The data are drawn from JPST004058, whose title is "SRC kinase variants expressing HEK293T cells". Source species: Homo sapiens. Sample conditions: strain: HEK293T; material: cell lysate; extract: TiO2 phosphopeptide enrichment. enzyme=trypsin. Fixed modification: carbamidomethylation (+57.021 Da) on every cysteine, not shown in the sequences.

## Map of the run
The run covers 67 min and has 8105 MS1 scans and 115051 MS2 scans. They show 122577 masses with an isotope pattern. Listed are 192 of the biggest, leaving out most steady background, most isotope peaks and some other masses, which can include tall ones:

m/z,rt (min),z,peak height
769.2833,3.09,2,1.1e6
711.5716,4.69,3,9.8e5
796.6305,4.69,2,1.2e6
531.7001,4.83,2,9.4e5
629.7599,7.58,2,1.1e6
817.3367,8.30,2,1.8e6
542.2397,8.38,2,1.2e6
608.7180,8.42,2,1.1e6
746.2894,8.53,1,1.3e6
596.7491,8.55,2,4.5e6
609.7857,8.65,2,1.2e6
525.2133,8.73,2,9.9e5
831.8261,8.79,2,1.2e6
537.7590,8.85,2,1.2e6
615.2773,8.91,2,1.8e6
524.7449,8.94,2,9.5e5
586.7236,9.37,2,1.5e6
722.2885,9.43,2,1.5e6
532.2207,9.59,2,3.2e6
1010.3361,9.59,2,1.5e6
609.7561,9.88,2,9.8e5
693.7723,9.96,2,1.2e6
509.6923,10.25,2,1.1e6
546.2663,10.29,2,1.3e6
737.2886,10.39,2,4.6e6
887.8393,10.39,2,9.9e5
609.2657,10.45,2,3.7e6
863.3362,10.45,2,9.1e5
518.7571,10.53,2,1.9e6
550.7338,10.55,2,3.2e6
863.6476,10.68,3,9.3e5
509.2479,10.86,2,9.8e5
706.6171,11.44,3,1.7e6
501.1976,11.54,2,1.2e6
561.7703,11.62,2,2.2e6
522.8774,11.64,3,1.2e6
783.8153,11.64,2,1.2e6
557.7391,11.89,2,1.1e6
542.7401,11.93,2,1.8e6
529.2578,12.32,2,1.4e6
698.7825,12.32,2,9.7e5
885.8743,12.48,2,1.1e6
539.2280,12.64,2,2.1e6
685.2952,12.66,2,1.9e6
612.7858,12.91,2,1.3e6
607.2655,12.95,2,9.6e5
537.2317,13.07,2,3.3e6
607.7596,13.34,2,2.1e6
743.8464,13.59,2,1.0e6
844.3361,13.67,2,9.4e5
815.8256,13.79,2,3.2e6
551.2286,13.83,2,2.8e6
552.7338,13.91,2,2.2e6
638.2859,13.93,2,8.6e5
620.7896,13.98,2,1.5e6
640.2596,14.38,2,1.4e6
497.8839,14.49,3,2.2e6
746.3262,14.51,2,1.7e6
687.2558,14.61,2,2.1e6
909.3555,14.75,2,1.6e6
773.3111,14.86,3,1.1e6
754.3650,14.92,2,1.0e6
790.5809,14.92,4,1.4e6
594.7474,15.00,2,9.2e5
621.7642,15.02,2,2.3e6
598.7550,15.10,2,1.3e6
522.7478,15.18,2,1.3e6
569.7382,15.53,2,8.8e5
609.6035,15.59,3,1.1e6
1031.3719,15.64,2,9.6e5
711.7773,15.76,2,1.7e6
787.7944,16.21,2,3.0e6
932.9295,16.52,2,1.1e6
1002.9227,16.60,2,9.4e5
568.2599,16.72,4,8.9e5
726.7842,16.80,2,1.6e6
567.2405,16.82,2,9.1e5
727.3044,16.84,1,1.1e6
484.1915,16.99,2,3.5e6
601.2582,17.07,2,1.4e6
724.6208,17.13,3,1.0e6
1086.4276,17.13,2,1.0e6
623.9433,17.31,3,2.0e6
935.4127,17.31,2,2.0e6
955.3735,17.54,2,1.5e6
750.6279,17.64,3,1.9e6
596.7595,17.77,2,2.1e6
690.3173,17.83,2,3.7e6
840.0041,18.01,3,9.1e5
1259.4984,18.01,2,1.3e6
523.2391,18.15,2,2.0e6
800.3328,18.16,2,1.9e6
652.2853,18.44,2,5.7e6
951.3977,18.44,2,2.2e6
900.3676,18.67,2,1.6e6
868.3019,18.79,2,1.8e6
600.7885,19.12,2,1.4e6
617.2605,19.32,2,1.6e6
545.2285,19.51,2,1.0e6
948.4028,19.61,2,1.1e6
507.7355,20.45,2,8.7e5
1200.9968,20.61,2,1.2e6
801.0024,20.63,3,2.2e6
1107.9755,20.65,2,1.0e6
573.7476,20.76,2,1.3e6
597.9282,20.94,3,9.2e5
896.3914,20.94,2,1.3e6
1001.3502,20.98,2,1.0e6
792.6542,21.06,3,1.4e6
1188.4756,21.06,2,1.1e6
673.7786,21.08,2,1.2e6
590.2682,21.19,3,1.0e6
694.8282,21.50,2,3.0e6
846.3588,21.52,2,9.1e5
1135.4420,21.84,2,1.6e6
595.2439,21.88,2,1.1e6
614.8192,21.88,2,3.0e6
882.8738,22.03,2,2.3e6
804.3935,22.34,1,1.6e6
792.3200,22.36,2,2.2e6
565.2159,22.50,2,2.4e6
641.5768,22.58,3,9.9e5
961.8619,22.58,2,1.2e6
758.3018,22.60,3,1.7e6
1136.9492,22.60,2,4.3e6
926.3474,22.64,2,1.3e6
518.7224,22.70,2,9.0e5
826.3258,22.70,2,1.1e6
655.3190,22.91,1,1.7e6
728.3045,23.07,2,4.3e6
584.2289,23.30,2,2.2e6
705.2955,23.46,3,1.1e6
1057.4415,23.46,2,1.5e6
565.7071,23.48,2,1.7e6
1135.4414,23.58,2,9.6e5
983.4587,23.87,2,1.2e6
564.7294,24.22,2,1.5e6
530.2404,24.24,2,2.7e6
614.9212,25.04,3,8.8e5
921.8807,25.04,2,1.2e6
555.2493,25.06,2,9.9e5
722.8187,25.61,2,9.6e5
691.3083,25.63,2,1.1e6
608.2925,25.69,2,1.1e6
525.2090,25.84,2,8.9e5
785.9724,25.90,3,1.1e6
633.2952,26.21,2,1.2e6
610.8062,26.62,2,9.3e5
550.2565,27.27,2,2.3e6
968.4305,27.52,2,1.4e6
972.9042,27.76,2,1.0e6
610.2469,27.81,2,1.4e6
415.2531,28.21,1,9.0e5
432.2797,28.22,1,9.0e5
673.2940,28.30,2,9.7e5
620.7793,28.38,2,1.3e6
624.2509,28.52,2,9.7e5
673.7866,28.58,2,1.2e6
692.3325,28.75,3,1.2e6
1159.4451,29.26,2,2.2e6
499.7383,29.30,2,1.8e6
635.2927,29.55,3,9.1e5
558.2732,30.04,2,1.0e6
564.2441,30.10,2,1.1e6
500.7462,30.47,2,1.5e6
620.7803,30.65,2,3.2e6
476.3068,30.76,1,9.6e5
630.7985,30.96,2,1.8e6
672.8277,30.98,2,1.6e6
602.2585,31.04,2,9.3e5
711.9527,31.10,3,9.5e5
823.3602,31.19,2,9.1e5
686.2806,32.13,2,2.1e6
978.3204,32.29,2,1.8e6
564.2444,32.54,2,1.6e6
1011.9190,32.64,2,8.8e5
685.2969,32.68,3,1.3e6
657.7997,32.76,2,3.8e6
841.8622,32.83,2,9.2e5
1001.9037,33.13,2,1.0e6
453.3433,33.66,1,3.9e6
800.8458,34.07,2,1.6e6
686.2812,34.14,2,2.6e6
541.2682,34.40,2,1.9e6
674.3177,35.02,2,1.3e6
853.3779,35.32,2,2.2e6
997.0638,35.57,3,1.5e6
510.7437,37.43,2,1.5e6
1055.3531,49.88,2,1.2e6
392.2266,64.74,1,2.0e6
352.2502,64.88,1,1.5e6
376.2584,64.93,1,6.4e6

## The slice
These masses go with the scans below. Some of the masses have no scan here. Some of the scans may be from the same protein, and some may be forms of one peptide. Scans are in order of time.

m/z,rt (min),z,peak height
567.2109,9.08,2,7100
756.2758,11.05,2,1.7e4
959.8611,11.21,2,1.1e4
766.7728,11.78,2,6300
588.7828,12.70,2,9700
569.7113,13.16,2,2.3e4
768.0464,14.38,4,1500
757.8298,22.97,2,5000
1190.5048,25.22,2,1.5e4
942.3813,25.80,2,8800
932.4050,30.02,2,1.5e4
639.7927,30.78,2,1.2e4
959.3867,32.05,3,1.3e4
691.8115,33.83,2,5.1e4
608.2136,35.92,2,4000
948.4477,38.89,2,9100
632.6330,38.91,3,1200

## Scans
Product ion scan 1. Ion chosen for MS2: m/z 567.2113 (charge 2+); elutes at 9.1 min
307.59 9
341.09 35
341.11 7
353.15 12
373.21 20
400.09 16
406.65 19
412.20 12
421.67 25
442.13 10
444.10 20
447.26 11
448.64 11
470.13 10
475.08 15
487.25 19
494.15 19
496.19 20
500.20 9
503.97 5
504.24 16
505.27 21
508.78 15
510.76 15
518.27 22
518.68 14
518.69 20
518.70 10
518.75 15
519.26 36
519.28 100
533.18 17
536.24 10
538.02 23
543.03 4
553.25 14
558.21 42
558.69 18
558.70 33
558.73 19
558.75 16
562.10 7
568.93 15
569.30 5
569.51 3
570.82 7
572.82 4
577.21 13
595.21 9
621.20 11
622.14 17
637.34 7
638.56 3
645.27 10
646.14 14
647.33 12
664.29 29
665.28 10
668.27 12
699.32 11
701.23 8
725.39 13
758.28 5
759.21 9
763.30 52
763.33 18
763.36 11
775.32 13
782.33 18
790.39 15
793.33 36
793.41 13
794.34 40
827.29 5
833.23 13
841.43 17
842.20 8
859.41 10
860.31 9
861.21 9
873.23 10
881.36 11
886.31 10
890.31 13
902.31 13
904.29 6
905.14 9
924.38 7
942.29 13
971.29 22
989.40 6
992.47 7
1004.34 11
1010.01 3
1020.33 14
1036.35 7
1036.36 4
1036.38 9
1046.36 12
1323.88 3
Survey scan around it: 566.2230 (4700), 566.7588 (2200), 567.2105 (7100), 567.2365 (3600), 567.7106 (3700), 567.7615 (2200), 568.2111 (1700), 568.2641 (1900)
Proposed sequence: Y[+79.9663]PEGSSEER
How sure: favoured
Next best: PY[+79.9663]EGSSEER [outside chance]
These differ by one swap of neighbours.
From: Protein-glutamine gamma-glutamyltransferase 4 (TGM4, P49221) (or a close relative), if the peptide is right
What each peak is (first sequence):
y6 664.29
y7 793.33
b2 341.09
y7-H2O 775.32
a3 442.13
precursor-H2O^2 558.21
precursor-NH3^2 558.70

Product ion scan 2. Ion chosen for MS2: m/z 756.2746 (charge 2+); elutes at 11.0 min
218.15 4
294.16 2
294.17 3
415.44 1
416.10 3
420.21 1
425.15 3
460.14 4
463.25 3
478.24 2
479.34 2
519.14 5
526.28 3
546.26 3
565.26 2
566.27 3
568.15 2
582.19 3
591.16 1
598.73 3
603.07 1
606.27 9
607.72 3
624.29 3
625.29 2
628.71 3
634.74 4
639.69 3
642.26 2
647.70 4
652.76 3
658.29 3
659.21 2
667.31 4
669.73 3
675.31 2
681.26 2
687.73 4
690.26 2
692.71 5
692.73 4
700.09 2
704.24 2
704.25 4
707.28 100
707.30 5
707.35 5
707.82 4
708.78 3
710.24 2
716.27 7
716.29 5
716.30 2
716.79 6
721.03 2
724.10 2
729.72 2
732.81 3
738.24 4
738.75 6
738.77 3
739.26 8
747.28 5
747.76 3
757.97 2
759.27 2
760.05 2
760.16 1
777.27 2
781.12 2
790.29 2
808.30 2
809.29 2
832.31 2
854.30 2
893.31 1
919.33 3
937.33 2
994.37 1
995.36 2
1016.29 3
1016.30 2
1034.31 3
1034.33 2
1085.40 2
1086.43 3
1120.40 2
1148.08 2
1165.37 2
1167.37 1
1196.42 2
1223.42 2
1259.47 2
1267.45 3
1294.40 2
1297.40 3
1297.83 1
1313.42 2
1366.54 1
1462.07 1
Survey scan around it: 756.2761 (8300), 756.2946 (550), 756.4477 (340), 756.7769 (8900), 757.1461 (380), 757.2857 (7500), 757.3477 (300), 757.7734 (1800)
Proposed sequence: HRGS[+79.9663]ADY[+79.9663]SMEAK
How sure: secure
From: Transducin-like enhancer protein 3 (TLE3, Q04726)
What each peak is:
y2 218.15
y4 478.24
y5 565.26
y6 808.30
y8 994.37
b2 294.16
b6 704.25
b8 1034.31
b9 1165.37
b10 1294.40
b10^2 647.70
y6-H2O 790.29
y10-H3PO4 1120.40
b4-H3PO4 420.21
b6-H3PO4 606.27
b7-H3PO4^2 425.15
b8-H2O 1016.30
b10-H3PO4 1196.42
b11-H3PO4 1267.45
precursor-H3PO4^2 707.28
precursor-H2O^2 747.28
precursor-NH3^2 747.76

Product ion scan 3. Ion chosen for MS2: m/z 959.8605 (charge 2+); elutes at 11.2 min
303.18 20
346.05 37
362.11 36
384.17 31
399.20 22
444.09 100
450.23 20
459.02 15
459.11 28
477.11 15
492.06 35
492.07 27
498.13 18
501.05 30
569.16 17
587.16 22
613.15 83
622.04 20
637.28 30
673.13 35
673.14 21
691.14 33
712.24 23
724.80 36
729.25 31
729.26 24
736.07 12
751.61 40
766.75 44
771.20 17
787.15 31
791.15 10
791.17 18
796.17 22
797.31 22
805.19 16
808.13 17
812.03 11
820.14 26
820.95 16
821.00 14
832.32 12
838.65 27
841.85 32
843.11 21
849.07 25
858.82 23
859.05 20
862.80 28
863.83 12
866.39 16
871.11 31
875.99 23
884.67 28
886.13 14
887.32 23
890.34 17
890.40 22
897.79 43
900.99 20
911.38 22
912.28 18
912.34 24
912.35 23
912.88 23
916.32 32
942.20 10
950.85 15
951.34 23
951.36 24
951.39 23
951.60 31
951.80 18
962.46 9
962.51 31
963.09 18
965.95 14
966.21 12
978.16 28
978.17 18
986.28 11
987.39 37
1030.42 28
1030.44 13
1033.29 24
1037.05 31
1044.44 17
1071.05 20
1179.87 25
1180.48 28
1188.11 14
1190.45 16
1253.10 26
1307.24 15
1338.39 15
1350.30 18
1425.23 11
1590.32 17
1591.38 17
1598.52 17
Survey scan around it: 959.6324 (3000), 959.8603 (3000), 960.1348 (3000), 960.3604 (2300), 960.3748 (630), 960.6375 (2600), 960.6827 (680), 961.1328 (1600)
Proposed sequence: VNNAS[+79.9663]YCPHCGEESSK
How sure: uncertain
Next best: VNNASY[+79.9663]CPHCGEESSK [uncertain]
Too few site-determining ions to place the modification firmly.
From: Histone-lysine N-methyltransferase EHMT1 (EHMT1, Q9H9B1)
What each peak is (first sequence):
y4 450.23
y9 1030.42
y10 1190.45
b4 399.20
b6 729.26
b13 1598.52
b6-NH3 712.24
precursor-H2O^2 950.85
precursor-NH3^2 951.34

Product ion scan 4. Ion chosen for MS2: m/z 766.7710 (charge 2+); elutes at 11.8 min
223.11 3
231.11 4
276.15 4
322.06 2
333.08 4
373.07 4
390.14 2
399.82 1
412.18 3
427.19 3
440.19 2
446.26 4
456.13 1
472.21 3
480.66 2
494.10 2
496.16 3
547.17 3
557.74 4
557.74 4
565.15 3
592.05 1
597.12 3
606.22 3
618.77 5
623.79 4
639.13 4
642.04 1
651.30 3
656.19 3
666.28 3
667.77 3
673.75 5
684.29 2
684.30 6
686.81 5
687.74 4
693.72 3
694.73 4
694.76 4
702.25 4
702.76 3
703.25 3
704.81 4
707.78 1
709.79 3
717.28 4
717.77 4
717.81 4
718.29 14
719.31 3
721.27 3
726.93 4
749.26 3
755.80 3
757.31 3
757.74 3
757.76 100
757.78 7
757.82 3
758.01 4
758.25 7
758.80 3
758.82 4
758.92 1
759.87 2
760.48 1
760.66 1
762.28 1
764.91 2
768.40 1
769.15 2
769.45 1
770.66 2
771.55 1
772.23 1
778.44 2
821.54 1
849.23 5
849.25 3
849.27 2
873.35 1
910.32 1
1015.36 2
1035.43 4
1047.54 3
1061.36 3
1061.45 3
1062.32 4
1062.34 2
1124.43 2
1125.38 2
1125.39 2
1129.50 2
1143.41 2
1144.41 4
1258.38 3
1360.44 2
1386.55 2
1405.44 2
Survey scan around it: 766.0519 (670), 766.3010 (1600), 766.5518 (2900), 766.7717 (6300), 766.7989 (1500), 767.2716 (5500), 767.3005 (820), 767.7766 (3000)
Proposed sequence: EGREPDY[+79.9663]SEY[+79.9663]K
How sure: secure
From: SURP and G-patch domain-containing protein 1 (SUGP1, Q8IWZ8)
What each peak is:
y2 390.14
y4 606.22
y5 849.25
y9^2 673.75
y10^2 702.25
b4 472.21
b6 684.29
b9 1143.41
b10^2 693.72
b6-H2O 666.28
b9-H2O 1125.39
precursor-H3PO4^2 717.77
precursor-H2O^2 757.76
precursor-NH3^2 758.25

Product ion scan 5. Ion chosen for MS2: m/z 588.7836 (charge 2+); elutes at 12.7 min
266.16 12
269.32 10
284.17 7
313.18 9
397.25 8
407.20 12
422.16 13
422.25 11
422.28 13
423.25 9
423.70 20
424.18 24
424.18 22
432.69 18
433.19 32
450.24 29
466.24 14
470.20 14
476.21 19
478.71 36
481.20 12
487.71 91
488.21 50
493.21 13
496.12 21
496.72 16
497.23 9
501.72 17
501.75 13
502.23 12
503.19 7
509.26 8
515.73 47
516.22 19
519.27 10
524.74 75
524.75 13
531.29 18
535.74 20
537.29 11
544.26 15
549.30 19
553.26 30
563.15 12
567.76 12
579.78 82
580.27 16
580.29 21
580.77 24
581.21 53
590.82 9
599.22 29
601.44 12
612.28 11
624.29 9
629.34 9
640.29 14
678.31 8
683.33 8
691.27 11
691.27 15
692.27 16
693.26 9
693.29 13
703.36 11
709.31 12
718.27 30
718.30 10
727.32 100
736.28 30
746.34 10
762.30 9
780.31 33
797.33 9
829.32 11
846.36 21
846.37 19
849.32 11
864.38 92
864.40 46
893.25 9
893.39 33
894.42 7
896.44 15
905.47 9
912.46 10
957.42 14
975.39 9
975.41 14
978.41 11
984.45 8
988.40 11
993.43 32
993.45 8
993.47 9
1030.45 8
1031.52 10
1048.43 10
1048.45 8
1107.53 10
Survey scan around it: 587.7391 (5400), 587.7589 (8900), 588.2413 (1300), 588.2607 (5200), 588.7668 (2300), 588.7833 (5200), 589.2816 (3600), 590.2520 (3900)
Proposed sequence: ALQHSY[+79.9663]LHK
How sure: secure
From: Cyclin-dependent kinase 4 (CDK4, P11802)
What each peak is:
y2 284.17
y3 397.25
y4 640.29
y5 727.32
y6 864.38
y6^2 432.69
y7^2 496.72
y8^2 553.26
b3 313.18
b4 450.24
b5 537.29
b6 780.31
b7 893.39
b8 1030.45
b8^2 515.73
y5-H2O 709.31
y6-H2O 846.36
y6-NH3^2 424.18
y7-NH3 975.41
y7-H2O^2 487.71
y7-NH3^2 488.21
y8-H2O^2 544.26
b5-H2O 519.27
b6-H2O 762.30
a4 422.25
precursor-H2O^2 579.78
precursor-NH3^2 580.27
int(LQHS) 466.24
int(HSY[+79.9663]L) 581.21

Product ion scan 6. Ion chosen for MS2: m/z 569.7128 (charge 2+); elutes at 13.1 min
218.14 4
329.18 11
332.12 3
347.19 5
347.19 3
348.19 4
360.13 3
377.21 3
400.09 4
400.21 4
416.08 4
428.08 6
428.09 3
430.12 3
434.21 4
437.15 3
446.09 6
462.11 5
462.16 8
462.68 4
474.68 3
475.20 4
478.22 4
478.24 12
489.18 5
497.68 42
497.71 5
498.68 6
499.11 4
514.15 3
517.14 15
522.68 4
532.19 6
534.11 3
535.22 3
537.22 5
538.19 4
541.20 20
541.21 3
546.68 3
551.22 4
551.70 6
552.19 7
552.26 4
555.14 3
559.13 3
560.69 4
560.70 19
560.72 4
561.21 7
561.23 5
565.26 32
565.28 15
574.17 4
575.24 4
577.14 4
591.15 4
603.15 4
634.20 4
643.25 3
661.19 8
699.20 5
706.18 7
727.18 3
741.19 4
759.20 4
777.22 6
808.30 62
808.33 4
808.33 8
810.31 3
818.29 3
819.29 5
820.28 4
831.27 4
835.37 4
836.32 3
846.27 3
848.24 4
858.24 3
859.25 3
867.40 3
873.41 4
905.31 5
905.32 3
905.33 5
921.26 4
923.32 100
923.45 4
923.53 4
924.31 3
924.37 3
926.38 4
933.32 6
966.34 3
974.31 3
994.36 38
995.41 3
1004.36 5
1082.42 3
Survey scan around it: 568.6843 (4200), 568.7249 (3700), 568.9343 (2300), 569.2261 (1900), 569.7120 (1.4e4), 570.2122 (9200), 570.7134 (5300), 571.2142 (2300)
Compared with scan 2, the neutral mass is about 373.12 Da lighter. Shared peaks include scan 2's y4, y5, y6 and y8. Shifted by that mass: scan 2's b8 to 661.19 (b6 here), b10 to 921.26 (b8 here).
Proposed sequence: GSADY[+79.9663]SMEAK
How sure: secure
From: Transducin-like enhancer protein 3 (TLE3, Q04726)
What each peak is:
y3 347.19
y4 478.24
y5 565.26
y6 808.30
y7 923.32
y7^2 462.16
y8 994.36
y8^2 497.68
y9^2 541.20
b6 661.19
b8 921.26
y3-H2O 329.18
y7-H2O 905.31
y9-H2O^2 532.19
b9-H2O 974.31
precursor-H2O^2 560.70
int(Y[+79.9663]SM) 462.11
int(SADY[+79.9663]) 517.14
int(DY[+79.9663]SM) 577.14
int(Y[+79.9663]SME) 591.15

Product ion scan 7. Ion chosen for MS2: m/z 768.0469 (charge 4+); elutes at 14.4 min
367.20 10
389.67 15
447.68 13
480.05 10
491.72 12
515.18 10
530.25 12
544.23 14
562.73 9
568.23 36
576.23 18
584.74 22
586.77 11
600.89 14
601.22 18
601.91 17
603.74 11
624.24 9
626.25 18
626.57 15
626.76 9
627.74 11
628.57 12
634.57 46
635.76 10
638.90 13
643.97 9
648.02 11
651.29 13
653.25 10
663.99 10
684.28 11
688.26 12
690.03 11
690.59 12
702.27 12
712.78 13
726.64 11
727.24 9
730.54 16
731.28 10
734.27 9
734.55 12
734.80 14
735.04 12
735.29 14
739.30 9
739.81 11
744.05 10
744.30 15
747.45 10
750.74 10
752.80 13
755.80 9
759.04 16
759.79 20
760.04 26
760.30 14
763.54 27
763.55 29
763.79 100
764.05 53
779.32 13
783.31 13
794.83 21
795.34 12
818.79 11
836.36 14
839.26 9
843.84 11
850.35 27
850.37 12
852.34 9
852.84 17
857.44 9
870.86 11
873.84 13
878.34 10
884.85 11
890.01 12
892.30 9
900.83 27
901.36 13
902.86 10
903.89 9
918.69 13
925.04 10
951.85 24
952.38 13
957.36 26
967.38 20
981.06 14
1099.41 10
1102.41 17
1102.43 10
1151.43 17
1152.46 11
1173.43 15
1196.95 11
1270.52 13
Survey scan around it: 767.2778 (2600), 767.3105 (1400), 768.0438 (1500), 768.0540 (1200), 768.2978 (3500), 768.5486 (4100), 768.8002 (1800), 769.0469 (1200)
Proposed sequence: none found

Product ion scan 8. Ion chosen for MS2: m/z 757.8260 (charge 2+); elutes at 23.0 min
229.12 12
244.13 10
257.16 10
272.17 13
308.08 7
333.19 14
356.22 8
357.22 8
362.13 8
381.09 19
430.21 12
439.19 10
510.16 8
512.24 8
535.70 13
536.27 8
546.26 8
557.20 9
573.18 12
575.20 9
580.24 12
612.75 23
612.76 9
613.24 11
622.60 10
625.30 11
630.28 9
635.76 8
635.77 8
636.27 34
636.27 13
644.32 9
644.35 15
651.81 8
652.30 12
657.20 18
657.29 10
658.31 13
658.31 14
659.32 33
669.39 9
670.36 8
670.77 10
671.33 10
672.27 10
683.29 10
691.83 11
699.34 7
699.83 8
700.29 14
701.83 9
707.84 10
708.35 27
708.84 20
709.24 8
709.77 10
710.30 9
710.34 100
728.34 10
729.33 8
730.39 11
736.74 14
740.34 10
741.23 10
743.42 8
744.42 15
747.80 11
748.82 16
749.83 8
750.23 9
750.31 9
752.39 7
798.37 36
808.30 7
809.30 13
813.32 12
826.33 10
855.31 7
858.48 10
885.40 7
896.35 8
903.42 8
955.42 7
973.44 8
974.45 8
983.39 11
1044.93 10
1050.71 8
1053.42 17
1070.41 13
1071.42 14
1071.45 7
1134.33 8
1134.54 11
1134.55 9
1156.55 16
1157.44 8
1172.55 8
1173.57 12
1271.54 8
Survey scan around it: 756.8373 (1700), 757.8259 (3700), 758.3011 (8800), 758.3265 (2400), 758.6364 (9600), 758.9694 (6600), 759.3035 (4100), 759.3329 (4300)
Proposed sequence: Y[+79.9663]HFEDVGGVQGAR
How sure: probable
From: Ran guanine nucleotide release factor (RANGRF, Q9HD47)
What each peak is:
y7 644.35
y8 743.42
y11 1134.55
b2 381.09
b4 657.20
b12^2 670.77
b3-H2O 510.16
precursor-H3PO4^2 708.84
precursor-H2O^2 748.82

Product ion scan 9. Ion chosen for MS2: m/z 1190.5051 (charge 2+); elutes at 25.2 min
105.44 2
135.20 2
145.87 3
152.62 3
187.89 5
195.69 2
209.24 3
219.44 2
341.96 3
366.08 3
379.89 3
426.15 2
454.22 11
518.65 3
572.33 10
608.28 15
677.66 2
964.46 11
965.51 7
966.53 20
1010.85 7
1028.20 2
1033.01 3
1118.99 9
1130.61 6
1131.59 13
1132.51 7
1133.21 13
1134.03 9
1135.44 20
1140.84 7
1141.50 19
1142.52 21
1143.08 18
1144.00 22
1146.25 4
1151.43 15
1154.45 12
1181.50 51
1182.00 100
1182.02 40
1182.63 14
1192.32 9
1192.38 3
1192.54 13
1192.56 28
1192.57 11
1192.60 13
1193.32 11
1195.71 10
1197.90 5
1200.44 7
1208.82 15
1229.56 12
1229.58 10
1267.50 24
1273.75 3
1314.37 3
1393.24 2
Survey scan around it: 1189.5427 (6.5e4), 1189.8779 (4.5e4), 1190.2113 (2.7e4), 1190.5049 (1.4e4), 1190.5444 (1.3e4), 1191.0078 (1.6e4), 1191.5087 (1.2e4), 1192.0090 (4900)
Proposed sequence: EHY[+79.9663]PVSSPSSPS[+79.9663]PPAQPGGVSR
How sure: outside chance
Next best: EHYPVSSPSS[+79.9663]PS[+79.9663]PPAQPGGVSR [outside chance]; EHYPVSS[+79.9663]PSSPS[+79.9663]PPAQPGGVSR [outside chance]; EHYPVS[+79.9663]SPSSPS[+79.9663]PPAQPGGVSR [outside chance]
Too few site-determining ions to place the modification firmly.
From: Ankyrin repeat domain-containing protein 17 (ANKRD17, O75179), if the peptide is right
What each peak is (first sequence):
y10 965.51
y11 1132.51
y12 1229.56
b10 1151.43
y12-H3PO4 1131.59
precursor-H3PO4^2 1141.50
precursor-H2O^2 1181.50
precursor-NH3^2 1182.00

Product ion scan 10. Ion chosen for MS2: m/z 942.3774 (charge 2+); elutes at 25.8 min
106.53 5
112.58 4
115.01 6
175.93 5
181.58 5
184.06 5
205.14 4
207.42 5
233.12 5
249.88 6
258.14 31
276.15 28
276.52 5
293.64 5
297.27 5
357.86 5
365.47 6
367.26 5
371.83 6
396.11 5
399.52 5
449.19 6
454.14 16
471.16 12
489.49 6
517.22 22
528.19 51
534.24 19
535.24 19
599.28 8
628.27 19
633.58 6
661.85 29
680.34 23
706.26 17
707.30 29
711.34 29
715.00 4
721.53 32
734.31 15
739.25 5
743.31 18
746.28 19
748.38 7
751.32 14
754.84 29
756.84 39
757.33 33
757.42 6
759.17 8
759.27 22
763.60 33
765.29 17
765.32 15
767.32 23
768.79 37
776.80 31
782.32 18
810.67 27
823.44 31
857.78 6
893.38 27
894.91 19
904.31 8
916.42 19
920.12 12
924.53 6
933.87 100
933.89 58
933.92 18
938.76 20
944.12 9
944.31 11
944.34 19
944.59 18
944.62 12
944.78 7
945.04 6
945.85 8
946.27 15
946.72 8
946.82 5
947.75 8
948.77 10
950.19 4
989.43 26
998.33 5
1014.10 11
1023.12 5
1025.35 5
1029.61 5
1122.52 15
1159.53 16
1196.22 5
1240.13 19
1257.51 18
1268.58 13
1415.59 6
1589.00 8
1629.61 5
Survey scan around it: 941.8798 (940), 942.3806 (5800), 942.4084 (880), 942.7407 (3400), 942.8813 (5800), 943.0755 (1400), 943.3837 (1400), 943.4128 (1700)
Proposed sequence: Y[+79.9663]QVGVHY[+79.9663]ELTEEEK
How sure: secure
From: Cytoplasmic dynein 1 heavy chain 1 (DYNC1H1, Q14204)
What each peak is:
y2 276.15
y4 534.24
y6 748.38
y9 1257.51
y11^2 707.30
y12^2 756.84
b3 471.16
b4 528.19
y2-H2O 258.14
y4-NH3 517.22
b3-NH3 454.14
precursor-H3PO4^2 893.38
precursor-NH3^2 933.87

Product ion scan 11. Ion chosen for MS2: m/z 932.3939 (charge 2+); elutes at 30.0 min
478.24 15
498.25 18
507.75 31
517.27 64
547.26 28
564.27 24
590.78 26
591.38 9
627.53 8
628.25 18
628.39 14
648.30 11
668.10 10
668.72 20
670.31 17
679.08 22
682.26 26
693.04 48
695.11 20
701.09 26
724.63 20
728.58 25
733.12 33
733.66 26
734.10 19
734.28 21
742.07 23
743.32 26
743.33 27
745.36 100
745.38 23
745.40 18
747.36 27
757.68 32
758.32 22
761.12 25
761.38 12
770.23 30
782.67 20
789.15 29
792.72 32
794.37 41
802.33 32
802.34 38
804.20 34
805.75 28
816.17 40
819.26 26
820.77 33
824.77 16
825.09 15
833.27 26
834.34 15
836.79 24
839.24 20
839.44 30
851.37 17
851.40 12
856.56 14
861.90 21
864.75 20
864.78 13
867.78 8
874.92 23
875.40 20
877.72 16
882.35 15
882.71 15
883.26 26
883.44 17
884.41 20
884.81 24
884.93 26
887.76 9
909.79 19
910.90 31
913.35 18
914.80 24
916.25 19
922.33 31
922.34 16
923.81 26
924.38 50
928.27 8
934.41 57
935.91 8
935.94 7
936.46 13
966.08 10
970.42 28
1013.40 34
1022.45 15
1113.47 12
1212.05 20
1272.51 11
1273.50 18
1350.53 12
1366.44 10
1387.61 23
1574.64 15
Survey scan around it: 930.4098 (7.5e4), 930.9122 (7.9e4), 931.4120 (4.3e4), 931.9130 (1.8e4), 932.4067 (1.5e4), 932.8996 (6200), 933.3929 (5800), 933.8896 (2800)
Proposed sequence: YVSQNCVTS[+79.9663]PMNIDR
How sure: probable
Next best: YVSQNCVT[+79.9663]SPMNIDR [outside chance]
Too few site-determining ions to place the modification firmly.
From: Histone-lysine N-methyltransferase EHMT1 (EHMT1, Q9H9B1)
What each peak is (first sequence):
y4 517.27
y6 745.36
y8 1013.40
y10 1272.51
b7 851.37
b13 1574.64
y9-H3PO4^2 507.75
y10-NH3^2 628.25
b7-NH3 834.34
b8-H2O 934.41

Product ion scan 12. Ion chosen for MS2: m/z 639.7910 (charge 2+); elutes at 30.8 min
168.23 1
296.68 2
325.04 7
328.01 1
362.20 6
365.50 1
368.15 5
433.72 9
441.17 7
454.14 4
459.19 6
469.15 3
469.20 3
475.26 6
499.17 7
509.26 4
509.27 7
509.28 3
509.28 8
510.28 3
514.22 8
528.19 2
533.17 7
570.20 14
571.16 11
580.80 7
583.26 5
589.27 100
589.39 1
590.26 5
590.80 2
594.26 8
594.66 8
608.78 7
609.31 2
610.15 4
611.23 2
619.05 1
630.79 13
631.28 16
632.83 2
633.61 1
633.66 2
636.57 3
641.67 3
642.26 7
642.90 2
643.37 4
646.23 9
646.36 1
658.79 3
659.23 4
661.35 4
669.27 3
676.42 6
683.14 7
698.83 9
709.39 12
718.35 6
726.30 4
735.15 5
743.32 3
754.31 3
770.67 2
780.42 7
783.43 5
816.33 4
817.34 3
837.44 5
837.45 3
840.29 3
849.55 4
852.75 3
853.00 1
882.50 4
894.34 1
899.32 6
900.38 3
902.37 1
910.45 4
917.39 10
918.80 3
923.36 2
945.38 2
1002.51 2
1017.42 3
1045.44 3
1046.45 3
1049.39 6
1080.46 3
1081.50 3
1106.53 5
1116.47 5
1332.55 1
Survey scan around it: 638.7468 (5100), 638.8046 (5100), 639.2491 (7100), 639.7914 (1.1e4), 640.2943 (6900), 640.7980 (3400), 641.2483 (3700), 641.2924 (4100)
Proposed sequence: TPY[+79.9663]GASIFQSK
How sure: secure
From: Transducin-like enhancer protein 3 (TLE3, Q04726) (or a close relative)
What each peak is:
y3 362.20
y4 509.28
y6 709.39
y7 780.42
y8 837.45
y9 1080.46
y10^2 589.27
b4 499.17
b5 570.20
b8 917.39
b9 1045.44
precursor-H3PO4^2 590.80
precursor-H2O^2 630.79
precursor-NH3^2 631.28
int(PY[+79.9663]GASI) 669.27
b9 M+1 1046.45

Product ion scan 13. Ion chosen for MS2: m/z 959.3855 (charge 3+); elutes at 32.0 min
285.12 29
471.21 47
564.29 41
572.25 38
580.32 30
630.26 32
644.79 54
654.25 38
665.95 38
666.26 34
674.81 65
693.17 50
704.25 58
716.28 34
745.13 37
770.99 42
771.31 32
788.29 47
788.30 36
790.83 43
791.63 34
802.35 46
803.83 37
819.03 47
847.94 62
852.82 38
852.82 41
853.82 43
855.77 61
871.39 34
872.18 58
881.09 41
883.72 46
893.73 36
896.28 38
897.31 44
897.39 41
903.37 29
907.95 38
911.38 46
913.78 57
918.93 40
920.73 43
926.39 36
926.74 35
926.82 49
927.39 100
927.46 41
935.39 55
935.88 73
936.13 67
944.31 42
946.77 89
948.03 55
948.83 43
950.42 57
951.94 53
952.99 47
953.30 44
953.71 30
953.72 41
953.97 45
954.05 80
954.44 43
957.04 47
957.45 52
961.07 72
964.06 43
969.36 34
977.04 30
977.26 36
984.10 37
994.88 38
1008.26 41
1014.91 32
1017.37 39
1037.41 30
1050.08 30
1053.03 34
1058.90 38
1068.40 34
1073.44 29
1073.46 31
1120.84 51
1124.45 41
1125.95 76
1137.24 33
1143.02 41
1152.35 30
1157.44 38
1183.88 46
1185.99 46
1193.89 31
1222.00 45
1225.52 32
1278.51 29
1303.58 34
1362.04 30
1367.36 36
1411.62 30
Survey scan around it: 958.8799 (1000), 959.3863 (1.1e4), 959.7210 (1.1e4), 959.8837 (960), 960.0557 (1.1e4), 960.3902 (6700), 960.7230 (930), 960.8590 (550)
Proposed sequence: AVQQHQHGY[+79.9663]DSDEEVDSELGTWEH
How sure: favoured
From: SURP and G-patch domain-containing protein 1 (SUGP1, Q8IWZ8), if the peptide is right
What each peak is:
y2 285.12
y4 572.25
y7 871.39
y9 1073.46
b5 564.29
b11^2 666.26
b13^2 788.30
b14^2 852.82
b19^2 1124.45
b17-NH3^2 994.88
b18-H2O^2 1058.90
precursor-H3PO4^3 926.74
precursor-NH3^3 953.71

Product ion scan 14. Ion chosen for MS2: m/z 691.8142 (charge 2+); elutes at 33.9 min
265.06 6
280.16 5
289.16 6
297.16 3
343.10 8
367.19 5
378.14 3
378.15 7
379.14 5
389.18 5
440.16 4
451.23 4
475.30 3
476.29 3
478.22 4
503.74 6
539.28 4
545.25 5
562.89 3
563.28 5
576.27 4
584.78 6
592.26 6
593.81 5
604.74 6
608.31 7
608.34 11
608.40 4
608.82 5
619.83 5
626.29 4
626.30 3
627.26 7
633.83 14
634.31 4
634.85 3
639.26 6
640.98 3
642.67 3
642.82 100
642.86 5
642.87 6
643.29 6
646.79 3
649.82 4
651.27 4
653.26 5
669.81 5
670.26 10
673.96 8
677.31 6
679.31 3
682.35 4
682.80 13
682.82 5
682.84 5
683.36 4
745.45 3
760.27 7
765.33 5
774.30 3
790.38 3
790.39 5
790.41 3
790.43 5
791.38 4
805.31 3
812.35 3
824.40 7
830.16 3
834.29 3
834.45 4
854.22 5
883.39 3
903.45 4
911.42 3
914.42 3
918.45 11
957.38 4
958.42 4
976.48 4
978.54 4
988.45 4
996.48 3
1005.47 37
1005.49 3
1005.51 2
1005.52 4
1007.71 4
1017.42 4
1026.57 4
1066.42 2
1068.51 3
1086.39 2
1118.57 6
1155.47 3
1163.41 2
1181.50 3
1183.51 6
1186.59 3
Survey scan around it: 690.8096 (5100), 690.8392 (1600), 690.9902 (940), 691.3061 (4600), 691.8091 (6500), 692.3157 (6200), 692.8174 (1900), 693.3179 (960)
Proposed sequence: S[+79.9663]PISQLDCLNR
How sure: secure
From: Transducin-like enhancer protein 3 (TLE3, Q04726)
What each peak is:
y2 289.16
y5 677.31
y6 790.39
y7 918.45
y8 1005.47
y9 1118.57
y10^2 608.31
b2 265.06
b3 378.15
y4-NH3 545.25
y8-NH3 988.45
b3-H3PO4 280.16
b6-H3PO4 608.34
b8-H3PO4 883.39
b9-H3PO4 996.48
precursor-H3PO4^2 642.82
precursor-H2O^2 682.80

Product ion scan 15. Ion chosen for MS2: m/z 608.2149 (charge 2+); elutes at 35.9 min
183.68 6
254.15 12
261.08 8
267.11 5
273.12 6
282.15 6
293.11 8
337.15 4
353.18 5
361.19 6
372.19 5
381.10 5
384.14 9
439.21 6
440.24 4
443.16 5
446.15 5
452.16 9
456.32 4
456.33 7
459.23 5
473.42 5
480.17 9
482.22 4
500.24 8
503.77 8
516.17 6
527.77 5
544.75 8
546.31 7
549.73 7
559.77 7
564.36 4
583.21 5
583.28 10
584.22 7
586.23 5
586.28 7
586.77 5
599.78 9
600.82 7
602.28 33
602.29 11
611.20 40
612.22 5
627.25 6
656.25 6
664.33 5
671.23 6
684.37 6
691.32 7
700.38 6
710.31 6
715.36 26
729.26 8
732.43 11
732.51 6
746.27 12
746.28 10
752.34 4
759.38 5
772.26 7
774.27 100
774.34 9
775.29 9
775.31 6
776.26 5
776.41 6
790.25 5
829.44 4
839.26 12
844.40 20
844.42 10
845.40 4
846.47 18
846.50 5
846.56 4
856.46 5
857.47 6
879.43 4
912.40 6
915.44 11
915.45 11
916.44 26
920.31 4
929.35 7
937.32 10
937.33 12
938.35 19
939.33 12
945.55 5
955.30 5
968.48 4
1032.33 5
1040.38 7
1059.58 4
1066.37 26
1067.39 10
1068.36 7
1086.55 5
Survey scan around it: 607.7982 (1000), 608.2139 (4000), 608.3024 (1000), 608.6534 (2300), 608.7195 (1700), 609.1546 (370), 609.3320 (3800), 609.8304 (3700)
Proposed sequence: HY[+79.9663]VMYYEM
How sure: probable
From: Transducin-like enhancer protein 3 (TLE3, Q04726) (or a close relative)
What each peak is:
b2 381.10
b3 480.17
b4 611.20
b5 774.27
b6 937.33
b7 1066.37
a3 452.16
a4 583.21

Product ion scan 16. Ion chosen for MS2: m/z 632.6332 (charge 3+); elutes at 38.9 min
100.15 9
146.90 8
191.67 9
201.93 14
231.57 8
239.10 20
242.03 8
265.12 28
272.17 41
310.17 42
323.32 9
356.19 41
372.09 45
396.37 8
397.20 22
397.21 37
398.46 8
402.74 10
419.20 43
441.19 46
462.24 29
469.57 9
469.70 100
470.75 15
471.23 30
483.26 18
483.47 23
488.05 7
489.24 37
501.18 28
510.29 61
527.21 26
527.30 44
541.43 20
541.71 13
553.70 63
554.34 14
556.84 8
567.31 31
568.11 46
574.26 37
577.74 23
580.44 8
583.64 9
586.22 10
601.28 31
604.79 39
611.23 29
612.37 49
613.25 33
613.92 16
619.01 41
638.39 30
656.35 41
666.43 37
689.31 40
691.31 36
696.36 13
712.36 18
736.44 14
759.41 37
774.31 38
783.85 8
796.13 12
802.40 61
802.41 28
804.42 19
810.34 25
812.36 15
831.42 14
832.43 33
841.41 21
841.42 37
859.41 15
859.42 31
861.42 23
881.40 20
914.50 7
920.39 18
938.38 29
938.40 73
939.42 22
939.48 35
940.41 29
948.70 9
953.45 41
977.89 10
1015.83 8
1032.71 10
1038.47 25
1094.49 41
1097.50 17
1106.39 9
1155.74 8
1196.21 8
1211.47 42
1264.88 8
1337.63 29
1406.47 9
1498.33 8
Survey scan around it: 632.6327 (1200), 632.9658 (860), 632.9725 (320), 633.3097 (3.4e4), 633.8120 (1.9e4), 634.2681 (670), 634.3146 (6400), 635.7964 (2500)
Proposed sequence: YEPVAEIGVGAY[+79.9663]GTVYK
How sure: secure
From: Cyclin-dependent kinase 4 (CDK4, P11802)
What each peak is:
y2 310.17
y4 510.29
y5 567.31
y6 810.34
y7^2 441.19
y8 938.40
y8^2 469.70
y10 1094.49
b4 489.24
b6 689.31
b7 802.40
b8 859.42
y8-H2O 920.39
b4-H2O 471.23
b8-H2O 841.41
a2 265.12
a8 831.42
int(GAY[+79.9663]) 372.09
int(EPVA) 397.20

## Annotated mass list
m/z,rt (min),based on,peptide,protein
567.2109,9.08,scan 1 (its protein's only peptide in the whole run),Y[+79.9663]PEGSSEER (uncertain),"TGM4 (or a close relative), if the peptide is right (rests on one peptide)"
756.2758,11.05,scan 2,HRGS[+79.9663]ADY[+79.9663]SMEAK,TLE3
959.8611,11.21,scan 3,VNNAS[+79.9663]YCPHCGEESSK (site uncertain),EHMT1
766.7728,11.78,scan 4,EGREPDY[+79.9663]SEY[+79.9663]K,SUGP1
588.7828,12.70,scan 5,ALQHSY[+79.9663]LHK,CDK4
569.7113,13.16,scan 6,GSADY[+79.9663]SMEAK,TLE3
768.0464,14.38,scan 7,unknown,-
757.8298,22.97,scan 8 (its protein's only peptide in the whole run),Y[+79.9663]HFEDVGGVQGAR,RANGRF (rests on one peptide)
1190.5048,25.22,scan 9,EHY[+79.9663]PVSSPSSPS[+79.9663]PPAQPGGVSR (only a guess),"ANKRD17, if the peptide is right"
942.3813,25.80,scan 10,Y[+79.9663]QVGVHY[+79.9663]ELTEEEK,DYNC1H1
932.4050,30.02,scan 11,YVSQNCVTS[+79.9663]PMNIDR (site uncertain),EHMT1
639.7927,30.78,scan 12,TPY[+79.9663]GASIFQSK,TLE3 (or a close relative)
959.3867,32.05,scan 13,AVQQHQHGY[+79.9663]DSDEEVDSELGTWEH (uncertain),"SUGP1, if the peptide is right"
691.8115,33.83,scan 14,S[+79.9663]PISQLDCLNR,TLE3
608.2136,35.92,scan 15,HY[+79.9663]VMYYEM,TLE3 (or a close relative)
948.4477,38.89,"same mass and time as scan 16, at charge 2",YEPVAEIGVGAY[+79.9663]GTVYK,CDK4
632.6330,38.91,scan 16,YEPVAEIGVGAY[+79.9663]GTVYK,CDK4

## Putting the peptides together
- Scans 2, 6, 12, 14 and 15: 5 peptides of Transducin-like enhancer protein 3 (TLE3, Q04726). These scans cover residues 60-67, 214-225, 521-531 and 729-739 of its 772 residues. 2 of the peptides could also come from a close relative.
- Scans 3 and 11: 2 peptides of Histone-lysine N-methyltransferase EHMT1 (EHMT1, Q9H9B1). These scans cover residues 621-636 and 1040-1054 of its 1298 residues.
- Scans 5 and 16: 2 peptides of Cyclin-dependent kinase 4 (CDK4, P11802). These scans cover residues 6-22 and 289-297 of its 303 residues.